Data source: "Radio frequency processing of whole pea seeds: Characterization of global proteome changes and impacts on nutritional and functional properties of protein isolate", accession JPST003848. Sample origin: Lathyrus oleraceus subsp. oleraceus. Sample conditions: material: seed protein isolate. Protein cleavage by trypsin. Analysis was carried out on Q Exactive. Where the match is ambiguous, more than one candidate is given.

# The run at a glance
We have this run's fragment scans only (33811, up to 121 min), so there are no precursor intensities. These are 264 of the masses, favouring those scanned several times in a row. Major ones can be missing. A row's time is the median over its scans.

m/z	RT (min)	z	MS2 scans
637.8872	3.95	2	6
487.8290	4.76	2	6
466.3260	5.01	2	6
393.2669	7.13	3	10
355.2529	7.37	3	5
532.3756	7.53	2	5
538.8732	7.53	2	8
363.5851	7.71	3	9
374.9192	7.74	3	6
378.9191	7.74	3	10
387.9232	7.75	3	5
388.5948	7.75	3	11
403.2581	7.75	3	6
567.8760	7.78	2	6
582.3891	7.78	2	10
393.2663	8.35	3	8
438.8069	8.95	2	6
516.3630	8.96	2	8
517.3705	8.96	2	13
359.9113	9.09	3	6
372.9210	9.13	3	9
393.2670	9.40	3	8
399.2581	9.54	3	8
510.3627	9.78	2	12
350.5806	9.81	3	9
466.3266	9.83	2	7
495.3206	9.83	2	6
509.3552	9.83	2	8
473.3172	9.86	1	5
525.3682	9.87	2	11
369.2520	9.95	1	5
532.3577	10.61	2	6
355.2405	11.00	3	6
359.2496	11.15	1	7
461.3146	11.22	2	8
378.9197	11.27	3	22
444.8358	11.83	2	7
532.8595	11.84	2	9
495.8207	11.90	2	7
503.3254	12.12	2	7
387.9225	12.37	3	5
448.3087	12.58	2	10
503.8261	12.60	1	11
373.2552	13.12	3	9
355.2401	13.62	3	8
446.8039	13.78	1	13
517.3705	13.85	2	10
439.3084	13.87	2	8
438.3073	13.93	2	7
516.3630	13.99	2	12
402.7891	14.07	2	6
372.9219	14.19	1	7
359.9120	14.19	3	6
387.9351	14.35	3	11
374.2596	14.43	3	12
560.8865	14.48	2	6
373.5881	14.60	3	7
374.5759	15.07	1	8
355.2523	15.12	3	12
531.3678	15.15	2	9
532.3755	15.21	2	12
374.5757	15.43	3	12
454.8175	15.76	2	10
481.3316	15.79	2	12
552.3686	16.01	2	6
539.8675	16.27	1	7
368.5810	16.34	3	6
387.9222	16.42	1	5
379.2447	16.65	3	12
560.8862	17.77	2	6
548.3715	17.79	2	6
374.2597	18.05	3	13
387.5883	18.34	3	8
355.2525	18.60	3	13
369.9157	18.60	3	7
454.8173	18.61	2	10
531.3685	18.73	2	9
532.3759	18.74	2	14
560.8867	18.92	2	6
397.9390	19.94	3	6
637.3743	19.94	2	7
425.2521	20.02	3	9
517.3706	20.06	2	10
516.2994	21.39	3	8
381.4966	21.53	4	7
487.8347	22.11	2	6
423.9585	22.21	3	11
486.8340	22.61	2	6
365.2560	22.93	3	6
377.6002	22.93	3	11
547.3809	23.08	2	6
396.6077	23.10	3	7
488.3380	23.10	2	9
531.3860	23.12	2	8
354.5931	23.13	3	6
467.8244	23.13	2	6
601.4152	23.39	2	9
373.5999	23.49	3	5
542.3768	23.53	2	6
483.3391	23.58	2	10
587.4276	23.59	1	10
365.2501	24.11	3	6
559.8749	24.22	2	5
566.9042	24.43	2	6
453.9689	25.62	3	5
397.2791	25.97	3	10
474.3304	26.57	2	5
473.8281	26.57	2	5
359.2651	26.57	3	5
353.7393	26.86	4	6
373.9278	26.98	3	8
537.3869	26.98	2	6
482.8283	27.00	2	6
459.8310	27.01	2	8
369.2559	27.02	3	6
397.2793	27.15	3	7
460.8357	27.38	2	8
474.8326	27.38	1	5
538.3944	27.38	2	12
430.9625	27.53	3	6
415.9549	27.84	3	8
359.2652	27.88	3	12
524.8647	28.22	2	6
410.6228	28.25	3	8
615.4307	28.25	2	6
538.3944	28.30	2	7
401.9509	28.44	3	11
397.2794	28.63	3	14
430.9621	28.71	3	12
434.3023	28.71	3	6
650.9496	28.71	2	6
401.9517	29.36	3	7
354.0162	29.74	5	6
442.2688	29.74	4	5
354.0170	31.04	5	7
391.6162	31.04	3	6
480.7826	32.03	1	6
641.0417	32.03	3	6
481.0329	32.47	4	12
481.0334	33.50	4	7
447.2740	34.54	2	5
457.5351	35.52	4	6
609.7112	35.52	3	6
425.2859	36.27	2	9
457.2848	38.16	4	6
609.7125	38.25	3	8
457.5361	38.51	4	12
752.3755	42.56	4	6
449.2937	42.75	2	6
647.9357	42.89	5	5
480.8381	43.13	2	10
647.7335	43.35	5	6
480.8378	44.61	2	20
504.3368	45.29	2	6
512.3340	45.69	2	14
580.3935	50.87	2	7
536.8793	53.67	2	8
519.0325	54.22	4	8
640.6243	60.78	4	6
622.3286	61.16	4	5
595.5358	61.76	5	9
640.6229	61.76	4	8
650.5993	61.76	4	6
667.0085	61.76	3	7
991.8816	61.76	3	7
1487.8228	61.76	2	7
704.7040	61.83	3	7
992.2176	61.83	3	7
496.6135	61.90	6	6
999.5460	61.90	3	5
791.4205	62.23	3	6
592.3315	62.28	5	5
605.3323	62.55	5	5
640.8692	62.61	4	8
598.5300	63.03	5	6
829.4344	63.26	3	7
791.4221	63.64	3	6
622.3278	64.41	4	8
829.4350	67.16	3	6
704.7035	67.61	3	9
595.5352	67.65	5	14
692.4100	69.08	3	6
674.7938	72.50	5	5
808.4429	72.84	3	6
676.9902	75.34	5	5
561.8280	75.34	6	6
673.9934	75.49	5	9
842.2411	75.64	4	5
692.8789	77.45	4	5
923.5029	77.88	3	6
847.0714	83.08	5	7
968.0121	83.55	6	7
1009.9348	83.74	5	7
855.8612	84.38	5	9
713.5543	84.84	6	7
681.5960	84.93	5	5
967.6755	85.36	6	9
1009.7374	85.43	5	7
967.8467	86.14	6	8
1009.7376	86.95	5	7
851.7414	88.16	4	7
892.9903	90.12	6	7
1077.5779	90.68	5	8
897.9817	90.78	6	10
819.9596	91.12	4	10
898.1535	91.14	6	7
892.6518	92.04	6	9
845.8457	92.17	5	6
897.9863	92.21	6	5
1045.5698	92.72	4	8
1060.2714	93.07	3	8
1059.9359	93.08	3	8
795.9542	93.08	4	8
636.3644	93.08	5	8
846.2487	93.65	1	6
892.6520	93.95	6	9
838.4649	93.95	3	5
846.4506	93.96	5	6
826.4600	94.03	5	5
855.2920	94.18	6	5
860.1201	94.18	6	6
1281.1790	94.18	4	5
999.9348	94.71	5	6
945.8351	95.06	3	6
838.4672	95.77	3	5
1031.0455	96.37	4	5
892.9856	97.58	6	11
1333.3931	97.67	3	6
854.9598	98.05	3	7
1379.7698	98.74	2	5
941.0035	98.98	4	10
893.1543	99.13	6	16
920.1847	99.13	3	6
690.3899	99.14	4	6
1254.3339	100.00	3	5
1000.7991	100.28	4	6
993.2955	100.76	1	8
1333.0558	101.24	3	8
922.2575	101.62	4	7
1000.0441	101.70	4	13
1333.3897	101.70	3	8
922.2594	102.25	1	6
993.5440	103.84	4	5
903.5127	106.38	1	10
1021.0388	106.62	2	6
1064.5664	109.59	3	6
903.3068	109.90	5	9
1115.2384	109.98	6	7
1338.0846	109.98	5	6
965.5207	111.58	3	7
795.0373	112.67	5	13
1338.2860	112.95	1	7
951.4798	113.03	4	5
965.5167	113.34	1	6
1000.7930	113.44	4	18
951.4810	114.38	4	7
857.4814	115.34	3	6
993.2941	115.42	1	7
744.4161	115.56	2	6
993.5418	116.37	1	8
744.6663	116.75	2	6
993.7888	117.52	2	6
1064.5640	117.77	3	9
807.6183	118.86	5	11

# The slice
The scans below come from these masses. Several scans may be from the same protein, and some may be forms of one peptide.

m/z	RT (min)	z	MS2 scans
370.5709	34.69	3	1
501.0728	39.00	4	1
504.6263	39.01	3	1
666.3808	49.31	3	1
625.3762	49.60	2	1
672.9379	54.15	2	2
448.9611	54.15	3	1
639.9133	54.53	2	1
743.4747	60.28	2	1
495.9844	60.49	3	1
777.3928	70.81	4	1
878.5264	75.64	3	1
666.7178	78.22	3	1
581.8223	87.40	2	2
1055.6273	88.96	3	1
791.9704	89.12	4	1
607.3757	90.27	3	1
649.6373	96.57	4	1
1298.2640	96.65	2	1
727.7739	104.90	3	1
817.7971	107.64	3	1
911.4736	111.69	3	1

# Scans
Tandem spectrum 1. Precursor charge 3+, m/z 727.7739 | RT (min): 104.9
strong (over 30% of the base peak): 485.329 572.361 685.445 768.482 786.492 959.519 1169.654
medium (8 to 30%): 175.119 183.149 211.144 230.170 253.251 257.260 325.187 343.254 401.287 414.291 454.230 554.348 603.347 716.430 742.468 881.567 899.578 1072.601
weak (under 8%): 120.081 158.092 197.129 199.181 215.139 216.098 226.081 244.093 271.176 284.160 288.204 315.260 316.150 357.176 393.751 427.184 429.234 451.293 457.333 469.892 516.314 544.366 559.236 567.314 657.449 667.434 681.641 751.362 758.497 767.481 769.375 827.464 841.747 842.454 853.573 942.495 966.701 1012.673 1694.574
Best match: [TMT6plex]-LAASLTLLPLNELSDLIR (prob. 99%)
Protein: phenylalanine--tRNA ligase (KIW84_041513, A0A9D4X9V9)
Assignments: y1-NH3 158.092; y1 175.119; LP-CO internal 183.149; LT-H2O internal 197.129; LP internal 211.144; LT internal 215.139; NE-CO internal 216.098; NE-H2O internal 226.081; cleaved tag 230.170; NE internal 244.093; y2-NH3 271.176; y2 288.204; a1 315.260; LSD internal 316.150; PLN internal 325.187; b1 343.254; LNE internal 357.176; y3 401.287; b2 414.291; LSDL internal 429.234; PLNE internal 454.230; a3 457.333; b3 485.329; y4 516.314; a4 544.366; b4-H2O 554.348; PLNEL internal 567.314; b4 572.361; y5 603.347; a5 657.449; b5-H2O 667.434; b5 685.445; y6 716.430; a6 758.497; b6-H2O 768.482; b6 786.492; y7-H2O 827.464; b7-H2O 881.567; b7 899.578; y8-NH3 942.495; y8 959.519; y9 1072.601; y10 1169.654

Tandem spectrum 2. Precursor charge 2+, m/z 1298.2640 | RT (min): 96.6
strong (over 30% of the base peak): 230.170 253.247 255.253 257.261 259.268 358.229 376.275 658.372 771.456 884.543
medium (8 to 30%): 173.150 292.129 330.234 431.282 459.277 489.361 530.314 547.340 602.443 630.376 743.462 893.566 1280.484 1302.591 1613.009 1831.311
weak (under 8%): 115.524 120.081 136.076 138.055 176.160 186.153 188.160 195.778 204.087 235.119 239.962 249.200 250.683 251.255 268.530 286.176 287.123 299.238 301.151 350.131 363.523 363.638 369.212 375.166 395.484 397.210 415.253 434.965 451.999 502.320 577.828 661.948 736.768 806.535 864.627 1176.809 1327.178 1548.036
Best match: [TMT6plex]-QTAQLIYQTALLESGFLLK[TMT6plex] (prob. 99%)
Protein: Endoplasmin homolog (KIW84_060072, A0A9D4VYL1)
Assignments: imm F 120.081; imm Y 136.076; cleaved tag 230.170; TAL internal 286.176; YQ internal 292.129; TAQ internal 301.151; a1 330.234; b1 358.229; y1 376.275; a2 431.282; b2 459.277; y2 489.361; a3 502.320; b3 530.314; y3 602.443; a4 630.376; b4 658.372; a5 743.462; b5 771.456; y5 806.535; b6 884.543; y6 893.566

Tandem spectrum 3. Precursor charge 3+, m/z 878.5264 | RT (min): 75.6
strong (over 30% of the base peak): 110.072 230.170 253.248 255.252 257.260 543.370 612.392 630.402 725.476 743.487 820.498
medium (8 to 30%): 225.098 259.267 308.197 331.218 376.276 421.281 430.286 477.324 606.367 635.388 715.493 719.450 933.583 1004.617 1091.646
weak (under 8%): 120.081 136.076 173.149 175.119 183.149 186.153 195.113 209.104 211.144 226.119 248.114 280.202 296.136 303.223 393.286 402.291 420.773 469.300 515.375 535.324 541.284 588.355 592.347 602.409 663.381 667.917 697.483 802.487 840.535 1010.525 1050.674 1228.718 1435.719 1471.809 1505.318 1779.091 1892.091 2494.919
Best match: [TMT6plex]-TVLSLPPIINGAHSAITLETK[TMT6plex] (prob. 99%)
Protein: phenylalanine--tRNA ligase (KIW84_041513, A0A9D4X9V9)
Assignments: imm H 110.072; LP-CO internal 183.149; PP internal 195.113; AH internal 209.104; LP internal 211.144; HS internal 225.098; cleaved tag 230.170; AHS internal 296.136; a1 303.223; LPP internal 308.197; b1 331.218; y1 376.276; a2 402.291; LPPI internal 421.281; b2 430.286; y2 477.324; a3 515.375; PPIIN internal 535.324; b3 543.370; y3-H2O 588.355; PPIING internal 592.347; a4 602.409; y3 606.367; b4-H2O 612.392; b4 630.402; a5 715.493; y4 719.450; b5-H2O 725.476; b5 743.487; y5-H2O 802.487; y5 820.498; b6 840.535; y6 933.583; y7 1004.617; b8 1050.674; y8 1091.646; y9 1228.718

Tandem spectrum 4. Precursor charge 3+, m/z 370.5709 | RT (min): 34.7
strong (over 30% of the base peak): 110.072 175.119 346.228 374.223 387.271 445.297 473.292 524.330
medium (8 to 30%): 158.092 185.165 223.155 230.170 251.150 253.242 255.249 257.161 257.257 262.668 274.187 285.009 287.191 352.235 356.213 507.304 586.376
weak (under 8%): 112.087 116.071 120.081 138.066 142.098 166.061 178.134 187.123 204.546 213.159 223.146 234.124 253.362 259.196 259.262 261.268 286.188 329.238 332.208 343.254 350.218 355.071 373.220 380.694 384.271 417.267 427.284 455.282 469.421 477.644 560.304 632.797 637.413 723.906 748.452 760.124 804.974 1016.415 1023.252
Best match: [TMT6plex]-GSVIHLVR (prob. 99%)
Protein: Chalcone isomerase domain-containing protein (KIW84_032202, A0A9D4XV48)
Assignments: imm H 110.072; imm R-NH3 112.087; y1-NH3 158.092; y1 175.119; VI-CO internal 185.165; VI internal 213.159; IH-CO internal 223.155; cleaved tag 230.170; IH internal 251.150; y2-NH3 257.161; a1 259.196; y4 2+ 262.668; y2 274.187; b1 287.191; a2 346.228; VIH internal 350.218; b2-H2O 356.213; b2 374.223; y3 387.271; a3 445.297; b3-H2O 455.282; b3 473.292; y4-NH3 507.304; y4 524.330; b4 586.376; y5 637.413

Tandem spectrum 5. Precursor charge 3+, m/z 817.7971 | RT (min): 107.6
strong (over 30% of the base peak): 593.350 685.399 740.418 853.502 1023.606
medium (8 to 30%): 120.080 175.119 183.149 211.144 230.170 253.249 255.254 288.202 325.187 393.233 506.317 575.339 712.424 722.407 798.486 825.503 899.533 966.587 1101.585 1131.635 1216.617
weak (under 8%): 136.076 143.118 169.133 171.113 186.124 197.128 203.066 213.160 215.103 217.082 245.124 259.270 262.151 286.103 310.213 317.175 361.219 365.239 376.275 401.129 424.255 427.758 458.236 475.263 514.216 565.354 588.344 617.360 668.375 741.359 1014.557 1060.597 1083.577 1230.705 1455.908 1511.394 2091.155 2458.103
Best match: [TMT6plex]-YLSFLIGLVDSDTLPLNVSR (prob. 99%)
Protein: Endoplasmin homolog (KIW84_060072, A0A9D4VYL1)
Assignments: imm F 120.080; imm Y 136.076; IG-CO internal 143.118; IG internal 171.113; y1 175.119; LP-CO internal 183.149; DS internal 203.066; LP internal 211.144; LV internal 213.160; VD internal 215.103; DT internal 217.082; cleaved tag 230.170; y2-NH3 245.124; y2 262.151; PLN internal 325.187; y3 361.219; a1 365.239; b1 393.233; PLNV internal 424.255; y4-NH3 458.236; y4 475.263; b2 506.317; a3 565.354; b3-H2O 575.339; y5 588.344; b3 593.350; y6-NH3 668.375; y6 685.399; a4 712.424; b4-H2O 722.407; b4 740.418; y7 798.486; a5 825.503; b5 853.502; y8 899.533; b6 966.587; y9 1014.557; b7 1023.606; y10-H2O 1083.577; y10 1101.585; y11 1216.617; b17 2091.155
Probably co-isolated: [TMT6plex]-FREGDIIAVPTGIVFWMYNDQDTPVIAVSLTDIR, 5+, precursor 817.04. Ions: y2 288.202; y5 617.360; b7 1060.597; b8 1131.635; b9 1230.705

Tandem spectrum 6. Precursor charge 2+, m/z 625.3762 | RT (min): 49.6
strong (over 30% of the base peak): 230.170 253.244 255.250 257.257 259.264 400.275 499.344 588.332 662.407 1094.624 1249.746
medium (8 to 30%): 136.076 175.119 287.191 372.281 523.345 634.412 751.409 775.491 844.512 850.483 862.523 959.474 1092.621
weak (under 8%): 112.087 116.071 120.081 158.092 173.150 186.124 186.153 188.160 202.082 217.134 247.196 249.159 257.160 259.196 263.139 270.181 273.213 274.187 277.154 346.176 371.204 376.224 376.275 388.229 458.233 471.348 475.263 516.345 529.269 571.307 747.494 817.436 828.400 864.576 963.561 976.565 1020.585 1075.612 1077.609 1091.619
Best match: [TMT6plex]-GIVYLSNVR (prob. 99%)
Protein: Uncharacterized protein (KIW84_043309, A0A9D4XH58)
Assignments: imm R-NH3 112.087; imm Y 136.076; y1-NH3 158.092; y1 175.119; cleaved tag 230.170; y2-NH3 257.160; a1 259.196; y2 274.187; b1 287.191; y3-NH3 371.204; a2 372.281; IVY internal 376.224; y3 388.229; b2 400.275; y4-NH3 458.233; a3 471.348; y4 475.263; b3 499.344; a4 634.412; b4 662.407; a5 747.494; y6 751.409; b5 775.491; b6-H2O 844.512; y7 850.483; b6 862.523; y8 963.561; b7 976.565; precursor 1249.746

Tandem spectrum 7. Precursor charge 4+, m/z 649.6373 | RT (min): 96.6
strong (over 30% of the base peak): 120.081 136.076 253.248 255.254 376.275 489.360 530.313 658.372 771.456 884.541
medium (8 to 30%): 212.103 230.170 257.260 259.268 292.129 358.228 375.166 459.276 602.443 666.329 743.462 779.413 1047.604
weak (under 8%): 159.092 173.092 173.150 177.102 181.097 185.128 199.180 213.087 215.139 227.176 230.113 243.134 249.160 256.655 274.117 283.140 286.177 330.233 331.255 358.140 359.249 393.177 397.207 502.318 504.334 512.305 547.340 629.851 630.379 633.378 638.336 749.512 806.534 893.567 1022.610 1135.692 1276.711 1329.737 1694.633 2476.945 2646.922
Same neutral mass as scan 2, in a different charge state and at about the same time. Shared peaks include scan 2's b4, b5, b6, y1, y2, y3, y5 and y6.
Best match: [TMT6plex]-QTAQLIYQTALLESGFLLK[TMT6plex] (prob. 99%)
Protein: Endoplasmin homolog (KIW84_060072, A0A9D4VYL1)
Assignments: imm F 120.081; imm Y 136.076; TA internal 173.092; AL internal 185.128; LI-CO internal 199.180; QT-H2O internal 212.103; LE-CO internal 215.139; LI internal 227.176; QT internal 230.113; cleaved tag 230.170; LE internal 243.134; TAL internal 286.177; YQ internal 292.129; a1 330.233; b1 358.228; y1-NH3 359.249; YQT-H2O internal 375.166; y1 376.275; YQT internal 393.177; b2 459.276; y2 489.360; a3 502.318; b3-H2O 512.305; b3 530.313; y3 602.443; a4 630.379; b4 658.372; a5 743.462; y4 749.512; b5 771.456; y5 806.534; b6 884.541; y6 893.567; y7 1022.610; b7 1047.604; y8 1135.692; b9 1276.711; b10-H2O 1329.737

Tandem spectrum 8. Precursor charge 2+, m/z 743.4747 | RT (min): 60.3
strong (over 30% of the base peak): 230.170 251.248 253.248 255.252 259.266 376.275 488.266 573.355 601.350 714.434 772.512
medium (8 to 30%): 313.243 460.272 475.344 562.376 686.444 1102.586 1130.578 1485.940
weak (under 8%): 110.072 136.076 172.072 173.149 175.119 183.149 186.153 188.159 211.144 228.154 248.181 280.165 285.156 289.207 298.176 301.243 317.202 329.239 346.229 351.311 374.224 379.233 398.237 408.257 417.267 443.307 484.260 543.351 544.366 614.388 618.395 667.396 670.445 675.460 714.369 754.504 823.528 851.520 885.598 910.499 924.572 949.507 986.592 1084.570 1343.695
Best match: [TMT6plex]-SGNLIPLSVK[TMT6plex] (prob. 99%)
Protein: Protein groES (KIW84_073325, A0A9D4VQW3)
Assignments: cleaved tag 230.170; PLS-H2O internal 280.165; GNL internal 285.156; a1 289.207; PLS internal 298.176; b1 317.202; a2 346.229; b2 374.224; y1 376.275; GNLI internal 398.237; y6 2+ 443.307; a3 460.272; y2 475.344; b3 488.266; y3-H2O 544.366; y3 562.376; a4 573.355; b4 601.350; y4 675.460; a5 686.444; b5 714.434; y5-H2O 754.504; y5 772.512; y6 885.598; b7 924.572; precursor 1485.940

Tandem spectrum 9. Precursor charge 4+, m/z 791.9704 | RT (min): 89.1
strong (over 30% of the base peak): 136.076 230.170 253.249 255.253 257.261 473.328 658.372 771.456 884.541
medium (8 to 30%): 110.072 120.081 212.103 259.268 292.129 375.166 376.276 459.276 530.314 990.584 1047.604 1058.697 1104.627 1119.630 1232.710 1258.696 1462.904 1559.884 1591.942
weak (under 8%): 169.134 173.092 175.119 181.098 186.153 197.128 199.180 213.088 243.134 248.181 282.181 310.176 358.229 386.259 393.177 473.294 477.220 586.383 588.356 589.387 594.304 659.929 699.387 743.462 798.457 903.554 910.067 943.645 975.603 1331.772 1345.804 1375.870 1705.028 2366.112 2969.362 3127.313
Relative to scan 7, the neutral mass is about 569.33 Da heavier. Recurring here: scan 7's b1, b2, b3, b4, b5, b6, b7 and y1. Moved by the same mass: scan 7's y2 to 1058.697 (y5 here), y5 to 1375.870 (y8 here), y6 to 1462.904 (y9 here), y7 to 1591.942 (y10 here), y8 to 1705.028 (y11 here).
Best match: [TMT6plex]-QTAQLIYQTALLESGFLLK[TMT6plex]DPK[TMT6plex] (prob. 99%)
Protein: Endoplasmin homolog (KIW84_060072, A0A9D4VYL1)
Assignments: imm F 120.081; imm Y 136.076; TA internal 173.092; DP internal 213.088; cleaved tag 230.170; LE internal 243.134; YQ internal 292.129; b1 358.229; YQT-H2O internal 375.166; y1 376.276; YQT internal 393.177; b2 459.276; K[TMT6plex]D internal 473.294; y2 473.328; b3 530.314; y3 588.356; b4 658.372; y7 2+ 659.929; a5 743.462; b5 771.456; b6 884.541; b7 1047.604; y5 1058.697; b9-H2O 1258.696; y8 1375.870; y9 1462.904; y10 1591.942; y11 1705.028

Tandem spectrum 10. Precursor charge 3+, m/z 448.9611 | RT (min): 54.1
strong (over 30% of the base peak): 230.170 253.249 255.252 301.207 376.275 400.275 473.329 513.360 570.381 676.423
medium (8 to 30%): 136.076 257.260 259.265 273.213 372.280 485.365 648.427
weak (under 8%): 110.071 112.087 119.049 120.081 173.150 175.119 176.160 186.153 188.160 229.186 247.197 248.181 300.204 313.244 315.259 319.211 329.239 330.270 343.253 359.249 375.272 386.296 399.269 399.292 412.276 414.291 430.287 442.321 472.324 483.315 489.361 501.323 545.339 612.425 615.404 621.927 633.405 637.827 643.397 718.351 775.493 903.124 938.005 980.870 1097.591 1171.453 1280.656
Best match: [TMT6plex]-AVLYVPPK[TMT6plex] (prob. 99%)
Protein: Endoplasmin homolog (KIW84_060072, A0A9D4VYL1)
Assignments: imm Y 136.076; cleaved tag 230.170; a1 273.213; b1 301.207; y1-NH3 359.249; a2 372.280; y1 376.275; b2 400.275; y2 473.329; a3 485.365; b3 513.360; y3 570.381; a4 648.427; b4 676.423; b5 775.493

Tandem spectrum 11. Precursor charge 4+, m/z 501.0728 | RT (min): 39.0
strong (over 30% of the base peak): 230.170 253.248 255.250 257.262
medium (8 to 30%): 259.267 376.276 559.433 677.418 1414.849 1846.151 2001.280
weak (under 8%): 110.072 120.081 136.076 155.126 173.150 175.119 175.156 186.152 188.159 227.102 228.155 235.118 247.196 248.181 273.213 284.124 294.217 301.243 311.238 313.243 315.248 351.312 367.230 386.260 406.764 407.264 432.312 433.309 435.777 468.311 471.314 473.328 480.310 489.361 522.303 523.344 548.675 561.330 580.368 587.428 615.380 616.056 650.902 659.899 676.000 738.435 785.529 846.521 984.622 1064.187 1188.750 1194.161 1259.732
Best match: [TMT6plex]-K[TMT6plex]PEGPK[TMT6plex]PGFK[TMT6plex] (prob. 98%)
Protein: 60S ribosomal protein L21-2 (KIW84_031083, A0A9D4XPN1)
Assignments: imm F 120.081; cleaved tag 230.170; b1 2+ 294.217; y1 376.276; b3 2+ 407.264; b4 2+ 435.777; y2 523.344; a1 559.433; y3 580.368; b1 587.428; y4 677.418; a3 785.529; y7 1188.750; y9 1414.849

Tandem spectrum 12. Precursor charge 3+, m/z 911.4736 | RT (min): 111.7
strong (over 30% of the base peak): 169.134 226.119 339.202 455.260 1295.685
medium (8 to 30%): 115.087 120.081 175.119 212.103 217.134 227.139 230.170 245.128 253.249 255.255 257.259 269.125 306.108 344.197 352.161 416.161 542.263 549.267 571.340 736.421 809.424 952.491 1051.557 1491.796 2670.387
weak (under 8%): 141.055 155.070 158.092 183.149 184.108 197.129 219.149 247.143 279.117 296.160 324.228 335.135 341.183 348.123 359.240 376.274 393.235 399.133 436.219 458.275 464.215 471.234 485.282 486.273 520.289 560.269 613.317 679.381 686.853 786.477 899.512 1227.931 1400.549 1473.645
Best match: [Acetyl]-ALNPQLFPNGM[Oxidation]PVPFVSEMFVLAR (prob. 90%)
Protein: Uncharacterized protein (KIW84_043309, A0A9D4XH58)
Assignments: imm F 120.081; y1-NH3 158.092; y1 175.119; b2 227.139; PNG internal 269.125; PQL internal 339.202; b3 341.183; VPF internal 344.197; SEM internal 348.123; y3 359.240; PNGM[Oxidation] internal 416.161; PQLF internal 486.273; b5-NH3 549.267; PFVSE internal 560.269; b6 679.381; y6 736.421; b7-NH3 809.424; y8 952.491; y9 1051.557; y11 1295.685; y13 1491.796

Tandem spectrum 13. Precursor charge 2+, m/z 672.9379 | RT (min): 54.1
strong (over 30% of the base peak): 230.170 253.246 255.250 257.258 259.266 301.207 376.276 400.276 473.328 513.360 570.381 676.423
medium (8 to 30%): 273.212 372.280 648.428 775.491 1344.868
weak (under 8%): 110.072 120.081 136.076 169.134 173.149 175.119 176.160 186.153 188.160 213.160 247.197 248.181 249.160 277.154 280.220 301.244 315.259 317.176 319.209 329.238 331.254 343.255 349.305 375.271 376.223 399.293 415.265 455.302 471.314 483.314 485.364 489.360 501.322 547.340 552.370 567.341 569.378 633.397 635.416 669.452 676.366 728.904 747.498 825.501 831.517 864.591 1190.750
Same neutral mass as scan 10, at another charge and at about the same time. The peaks in common include that scan's b1, b2, b3, b4, b5, y1, y2 and y3.
Best match: [TMT6plex]-AVLYVPPK[TMT6plex] (prob. 99%)
Protein: Endoplasmin homolog (KIW84_060072, A0A9D4VYL1)
Assignments: imm Y 136.076; VL internal 213.160; cleaved tag 230.170; LY-CO internal 249.160; a1 273.212; LY internal 277.154; b1 301.207; a2 372.280; VLY internal 376.223; y1 376.276; b2 400.276; y2 473.328; a3 485.364; b3 513.360; y3-H2O 552.370; y3 570.381; a4 648.428; y4 669.452; b4 676.423; a5 747.498; b5 775.491; precursor 1344.868

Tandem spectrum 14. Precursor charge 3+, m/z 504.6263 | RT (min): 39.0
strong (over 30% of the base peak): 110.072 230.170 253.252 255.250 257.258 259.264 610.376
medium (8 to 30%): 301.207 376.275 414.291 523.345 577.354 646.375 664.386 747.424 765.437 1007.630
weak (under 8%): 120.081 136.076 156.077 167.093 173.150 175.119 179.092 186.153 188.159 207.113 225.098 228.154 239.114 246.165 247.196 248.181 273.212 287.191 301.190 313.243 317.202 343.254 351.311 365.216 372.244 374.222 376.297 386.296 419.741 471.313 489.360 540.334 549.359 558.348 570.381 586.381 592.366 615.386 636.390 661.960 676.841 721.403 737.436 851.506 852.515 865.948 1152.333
Best match: [TMT6plex]-ALYSTHSFK[TMT6plex] (prob. 99%)
Protein: Uncharacterized protein (KIW84_043309, A0A9D4XH58)
Assignments: imm H 110.072; imm F 120.081; imm Y 136.076; HS internal 225.098; cleaved tag 230.170; TH internal 239.114; a1 273.212; b1 301.207; y4-H2O 2+ 365.216; y4 2+ 374.222; y1 376.275; a2 386.296; b2 414.291; y2 523.345; a3 549.359; b3 577.354; y3-H2O 592.366; y3 610.376; a4 636.390; b4-H2O 646.375; b4 664.386; a5 737.436; b5 765.437

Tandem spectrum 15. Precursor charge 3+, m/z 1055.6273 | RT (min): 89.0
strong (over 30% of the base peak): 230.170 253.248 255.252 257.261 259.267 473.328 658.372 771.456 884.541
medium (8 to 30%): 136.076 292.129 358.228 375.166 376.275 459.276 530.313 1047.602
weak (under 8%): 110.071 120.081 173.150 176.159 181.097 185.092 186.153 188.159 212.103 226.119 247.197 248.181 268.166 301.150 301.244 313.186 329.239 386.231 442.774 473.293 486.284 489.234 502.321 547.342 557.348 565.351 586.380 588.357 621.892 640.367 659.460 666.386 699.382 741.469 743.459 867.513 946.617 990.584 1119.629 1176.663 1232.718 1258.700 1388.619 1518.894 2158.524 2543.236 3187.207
Same neutral mass as scan 9, in a different charge state and at about the same time. Recurring here: scan 9's b3, b4, b5, b6, b7, y1, y2 and y3.
Best match: [TMT6plex]-QTAQLIYQTALLESGFLLK[TMT6plex]DPK[TMT6plex] (prob. 90%)
Protein: Endoplasmin homolog (KIW84_060072, A0A9D4VYL1)
Assignments: imm F 120.081; imm Y 136.076; cleaved tag 230.170; YQ internal 292.129; TAQ internal 301.150; AQL internal 313.186; b1 358.228; y1 376.275; b2 459.276; K[TMT6plex]D internal 473.293; y2 473.328; a3 502.321; b3 530.313; LK[TMT6plex]D internal 586.380; y3 588.357; b4-H2O 640.367; b4 658.372; a5 743.459; b5 771.456; b6-NH3 867.513; b6 884.541; b7 1047.602; b9-H2O 1258.700

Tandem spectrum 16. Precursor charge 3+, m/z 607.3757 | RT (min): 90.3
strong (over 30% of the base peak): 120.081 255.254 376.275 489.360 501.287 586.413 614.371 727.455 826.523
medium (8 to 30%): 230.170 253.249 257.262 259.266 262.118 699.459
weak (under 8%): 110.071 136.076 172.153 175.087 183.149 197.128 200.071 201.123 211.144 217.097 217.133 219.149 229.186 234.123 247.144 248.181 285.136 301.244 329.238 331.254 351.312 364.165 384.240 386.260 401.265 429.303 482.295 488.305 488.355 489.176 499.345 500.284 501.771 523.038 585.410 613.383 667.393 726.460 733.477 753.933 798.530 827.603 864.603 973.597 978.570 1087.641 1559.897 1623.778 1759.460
Best match: [TMT6plex]-VGDILVFNFPLK[TMT6plex] (prob. 99%)
Protein: Phytocyanin domain-containing protein (KIW84_041309, A0A9D5ARE5)
Assignments: imm F 120.081; PL-CO internal 183.149; PL internal 211.144; VF-CO internal 219.149; cleaved tag 230.170; FN-CO internal 234.123; VF internal 247.144; FN internal 262.118; a1 301.244; b1 329.238; y1 376.275; b2 386.260; y2 489.360; b3 501.287; y3 586.413; b4 614.371; a5 699.459; b5 727.455; y4 733.477; a6 798.530; b6 826.523; b7 973.597; b8 1087.641

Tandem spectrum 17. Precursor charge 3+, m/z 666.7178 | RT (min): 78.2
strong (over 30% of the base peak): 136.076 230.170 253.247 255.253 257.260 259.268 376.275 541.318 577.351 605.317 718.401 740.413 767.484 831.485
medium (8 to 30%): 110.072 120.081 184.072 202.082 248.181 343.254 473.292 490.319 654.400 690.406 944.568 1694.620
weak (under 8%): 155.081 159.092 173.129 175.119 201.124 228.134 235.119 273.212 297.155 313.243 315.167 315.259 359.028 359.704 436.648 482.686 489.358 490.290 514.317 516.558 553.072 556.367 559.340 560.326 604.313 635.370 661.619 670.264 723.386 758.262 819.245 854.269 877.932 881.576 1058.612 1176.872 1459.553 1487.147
Best match: [TMT6plex]-LM[Oxidation]DILINSLYSNK[TMT6plex] (prob. 99%)
Protein: Endoplasmin homolog (KIW84_060072, A0A9D4VYL1)
Assignments: imm Y 136.076; cleaved tag 230.170; INS-H2O internal 297.155; INS internal 315.167; a1 315.259; b1 343.254; y1 376.275; y2-NH3 473.292; b2 490.290; y2 490.319; b3-CH4SO 541.318; y3-H2O 559.340; y3-NH3 560.326; y3 577.351; b3 605.317; b4-CH4SO 654.400; a4 690.406; b4 718.401; y4-NH3 723.386; y4 740.413; b5-CH4SO 767.484; b5 831.485; b6 944.568; b7 1058.612

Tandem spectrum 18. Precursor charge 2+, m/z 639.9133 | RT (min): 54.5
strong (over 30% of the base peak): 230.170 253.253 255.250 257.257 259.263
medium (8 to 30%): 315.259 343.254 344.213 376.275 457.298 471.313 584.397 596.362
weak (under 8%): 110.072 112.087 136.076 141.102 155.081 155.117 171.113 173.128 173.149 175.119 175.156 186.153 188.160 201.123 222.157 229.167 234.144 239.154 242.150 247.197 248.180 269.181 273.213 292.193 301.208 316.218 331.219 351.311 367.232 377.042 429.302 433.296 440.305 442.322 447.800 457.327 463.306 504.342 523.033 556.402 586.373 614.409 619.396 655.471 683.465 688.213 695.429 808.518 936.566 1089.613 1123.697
Best match: [TMT6plex]-LQIVYGK[TMT6plex] (prob. 99%)
Protein: Chalcone isomerase domain-containing protein (KIW84_032202, A0A9D4XV48)
Assignments: imm Y 136.076; cleaved tag 230.170; a1 315.259; b1 343.254; y1 376.275; y2 433.296; b2 471.313; a3 556.402; b3 584.397; y3 596.362; a4 655.471; b4 683.465; y4 695.429; y5 808.518; y6 936.566

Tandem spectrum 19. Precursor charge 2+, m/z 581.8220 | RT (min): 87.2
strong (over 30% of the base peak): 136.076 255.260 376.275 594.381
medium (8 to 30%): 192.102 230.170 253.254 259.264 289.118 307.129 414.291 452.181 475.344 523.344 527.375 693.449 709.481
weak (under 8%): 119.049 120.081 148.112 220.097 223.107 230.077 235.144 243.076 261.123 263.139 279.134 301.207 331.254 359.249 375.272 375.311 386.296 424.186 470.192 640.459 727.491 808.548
Best match: no reliable match

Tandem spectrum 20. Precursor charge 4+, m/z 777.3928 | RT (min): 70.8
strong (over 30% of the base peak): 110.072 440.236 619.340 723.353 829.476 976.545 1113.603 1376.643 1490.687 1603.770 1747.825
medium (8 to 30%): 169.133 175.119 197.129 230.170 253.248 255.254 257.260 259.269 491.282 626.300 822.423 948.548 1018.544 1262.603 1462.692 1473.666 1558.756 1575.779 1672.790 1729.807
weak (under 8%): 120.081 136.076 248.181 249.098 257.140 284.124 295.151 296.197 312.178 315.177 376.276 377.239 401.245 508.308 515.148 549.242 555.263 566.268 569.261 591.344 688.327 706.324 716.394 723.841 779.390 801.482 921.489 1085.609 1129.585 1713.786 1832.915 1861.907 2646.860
Best match: [+229.1629]-FNQPIFHC[+45.9877]NNISGLVEPVVPADQHR (prob. 90%)
Protein: Uncharacterized protein (KIW84_043309, A0A9D4XH58)
Assignments: imm H 110.072; imm F 120.081; PV-CO internal 169.133; y1 175.119; PV internal 197.129; cleaved tag 230.170; PAD internal 284.124; y2-NH3 295.151; PVV internal 296.197; y2 312.178; b1 377.239; y3 440.236; b2 491.282; HC[+45.9877]NN internal 515.148; PADQH internal 549.242; y4 555.263; a3 591.344; b3 619.340; y5 626.300; y6-NH3 706.324; b4 716.394; y6 723.353; a5 801.482; y7 822.423; b5 829.476; y8 921.489; a6 948.548; b6 976.545; y9 1018.544; a7 1085.609; b7 1113.603; y10-H2O 1129.585; b8 1262.603; b9 1376.643; a10 1462.692; b10-NH3 1473.666; b10 1490.687; a11 1575.779; b11 1603.770; b12-H2O 1672.790; b13-H2O 1729.807; b13 1747.825

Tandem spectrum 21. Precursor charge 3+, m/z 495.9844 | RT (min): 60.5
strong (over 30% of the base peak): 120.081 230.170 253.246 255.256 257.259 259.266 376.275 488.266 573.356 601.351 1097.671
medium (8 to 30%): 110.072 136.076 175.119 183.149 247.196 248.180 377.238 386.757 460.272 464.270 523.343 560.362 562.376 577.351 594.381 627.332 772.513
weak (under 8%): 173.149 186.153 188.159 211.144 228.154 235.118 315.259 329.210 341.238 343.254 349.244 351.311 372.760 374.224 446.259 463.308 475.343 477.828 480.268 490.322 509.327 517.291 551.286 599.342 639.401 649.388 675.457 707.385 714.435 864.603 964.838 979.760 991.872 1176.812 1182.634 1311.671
The same neutral mass as scan 8, at another charge and at about the same time. Shared peaks include scan 8's b3, b4, b5, y1, y2, y3, y4 and y5.
Best match: [TMT6plex]-SGNLIPLSVK[TMT6plex] (prob. 99%)
Protein: Protein groES (KIW84_073325, A0A9D4VQW3)
Assignments: cleaved tag 230.170; b2 374.224; y1 376.275; y5 2+ 386.757; a3 460.272; y2 475.343; b3 488.266; y3 562.376; a4 573.356; b4 601.351; y4 675.457; b5 714.435; y5 772.513

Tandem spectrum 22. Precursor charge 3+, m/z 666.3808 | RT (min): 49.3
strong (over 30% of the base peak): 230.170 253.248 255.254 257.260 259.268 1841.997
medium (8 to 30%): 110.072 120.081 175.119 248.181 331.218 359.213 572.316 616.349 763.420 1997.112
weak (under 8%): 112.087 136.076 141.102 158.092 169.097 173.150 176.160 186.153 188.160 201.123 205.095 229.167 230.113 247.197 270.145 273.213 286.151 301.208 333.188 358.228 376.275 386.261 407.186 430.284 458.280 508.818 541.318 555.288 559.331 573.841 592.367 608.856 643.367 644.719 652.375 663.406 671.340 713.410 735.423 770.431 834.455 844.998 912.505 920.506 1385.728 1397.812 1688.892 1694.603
Best match: [TMT6plex]-EVTGFASFK[TMT6plex]PATQR (prob. 99%)
Protein: Acyl-coenzyme A oxidase 4 (KIW84_034160, A0A9D4Y398)
Assignments: imm R-NH3 112.087; imm F 120.081; y1-NH3 158.092; y1 175.119; cleaved tag 230.170; y2-NH3 286.151; a1 331.218; b1 359.213; a2 430.284; b2 458.280; b3-H2O 541.318; y5-NH3 555.288; b3 559.331; y5 572.316; y9-H2O 2+ 608.856; b4 616.349; b9 2+ 713.410; a5 735.423; b5 763.420; y12 2+ 770.431; b6 834.455; precursor 1997.112

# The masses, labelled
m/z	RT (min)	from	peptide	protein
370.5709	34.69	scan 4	[TMT6plex]-GSVIHLVR	Chalcone isomerase domain-containing protein (A0A9D4XV48)
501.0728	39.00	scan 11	[TMT6plex]-K[TMT6plex]PEGPK[TMT6plex]PGFK[TMT6plex]	60S ribosomal protein L21-2 (A0A9D4XPN1)
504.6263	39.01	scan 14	[TMT6plex]-ALYSTHSFK[TMT6plex]	Uncharacterized protein (A0A9D4XH58)
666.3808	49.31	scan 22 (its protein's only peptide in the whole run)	[TMT6plex]-EVTGFASFK[TMT6plex]PATQR	Acyl-coenzyme A oxidase 4 (A0A9D4Y398) (rests on one peptide)
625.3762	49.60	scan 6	[TMT6plex]-GIVYLSNVR	Uncharacterized protein (A0A9D4XH58)
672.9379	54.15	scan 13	[TMT6plex]-AVLYVPPK[TMT6plex]	Endoplasmin homolog (A0A9D4VYL1)
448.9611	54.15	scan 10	[TMT6plex]-AVLYVPPK[TMT6plex]	Endoplasmin homolog (A0A9D4VYL1)
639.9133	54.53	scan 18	[TMT6plex]-LQIVYGK[TMT6plex]	Chalcone isomerase domain-containing protein (A0A9D4XV48)
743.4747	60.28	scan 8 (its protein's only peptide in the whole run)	[TMT6plex]-SGNLIPLSVK[TMT6plex]	Protein groES (A0A9D4VQW3) (rests on one peptide)
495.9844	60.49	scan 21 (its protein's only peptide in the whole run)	[TMT6plex]-SGNLIPLSVK[TMT6plex]	Protein groES (A0A9D4VQW3) (rests on one peptide)
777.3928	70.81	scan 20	[+229.1629]-FNQPIFHC[+45.9877]NNISGLVEPVVPADQHR	Uncharacterized protein (A0A9D4XH58)
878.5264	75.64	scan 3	[TMT6plex]-TVLSLPPIINGAHSAITLETK[TMT6plex]	phenylalanine--tRNA ligase (A0A9D4X9V9)
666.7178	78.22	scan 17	[TMT6plex]-LM[Oxidation]DILINSLYSNK[TMT6plex]	Endoplasmin homolog (A0A9D4VYL1)
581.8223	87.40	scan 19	unassigned	-
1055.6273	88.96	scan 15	[TMT6plex]-QTAQLIYQTALLESGFLLK[TMT6plex]DPK[TMT6plex]	Endoplasmin homolog (A0A9D4VYL1)
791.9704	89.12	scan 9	[TMT6plex]-QTAQLIYQTALLESGFLLK[TMT6plex]DPK[TMT6plex]	Endoplasmin homolog (A0A9D4VYL1)
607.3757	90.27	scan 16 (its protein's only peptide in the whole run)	[TMT6plex]-VGDILVFNFPLK[TMT6plex]	Phytocyanin domain-containing protein (A0A9D5ARE5) (rests on one peptide)
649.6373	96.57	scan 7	[TMT6plex]-QTAQLIYQTALLESGFLLK[TMT6plex]	Endoplasmin homolog (A0A9D4VYL1)
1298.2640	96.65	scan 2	[TMT6plex]-QTAQLIYQTALLESGFLLK[TMT6plex]	Endoplasmin homolog (A0A9D4VYL1)
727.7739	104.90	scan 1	[TMT6plex]-LAASLTLLPLNELSDLIR	phenylalanine--tRNA ligase (A0A9D4X9V9)
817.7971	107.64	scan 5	[TMT6plex]-YLSFLIGLVDSDTLPLNVSR	Endoplasmin homolog (A0A9D4VYL1)
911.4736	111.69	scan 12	[Acetyl]-ALNPQLFPNGM[Oxidation]PVPFVSEMFVLAR	Uncharacterized protein (A0A9D4XH58)

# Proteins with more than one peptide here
- Scans 1 and 3: 2 peptides of phenylalanine--tRNA ligase (KIW84_041513, A0A9D4X9V9). These scans cover residues 231-251 and 396-413 of its 647 residues.
- Scans 2, 5, 7, 9, 10, 13, 15 and 17: 5 peptides of Endoplasmin homolog (KIW84_060072, A0A9D4VYL1). These scans cover residues 90-102, 395-402, 439-458 and 737-758 of its 817 residues.
- Scans 4 and 18: 2 peptides of Chalcone isomerase domain-containing protein (KIW84_032202, A0A9D4XV48). These scans cover residues 167-173 and 219-226 of its 281 residues.
- Scans 6, 12, 14 and 20: 4 peptides of Uncharacterized protein (KIW84_043309, A0A9D4XH58). These scans cover residues 2-25, 49-57 and 84-117 of its 208 residues.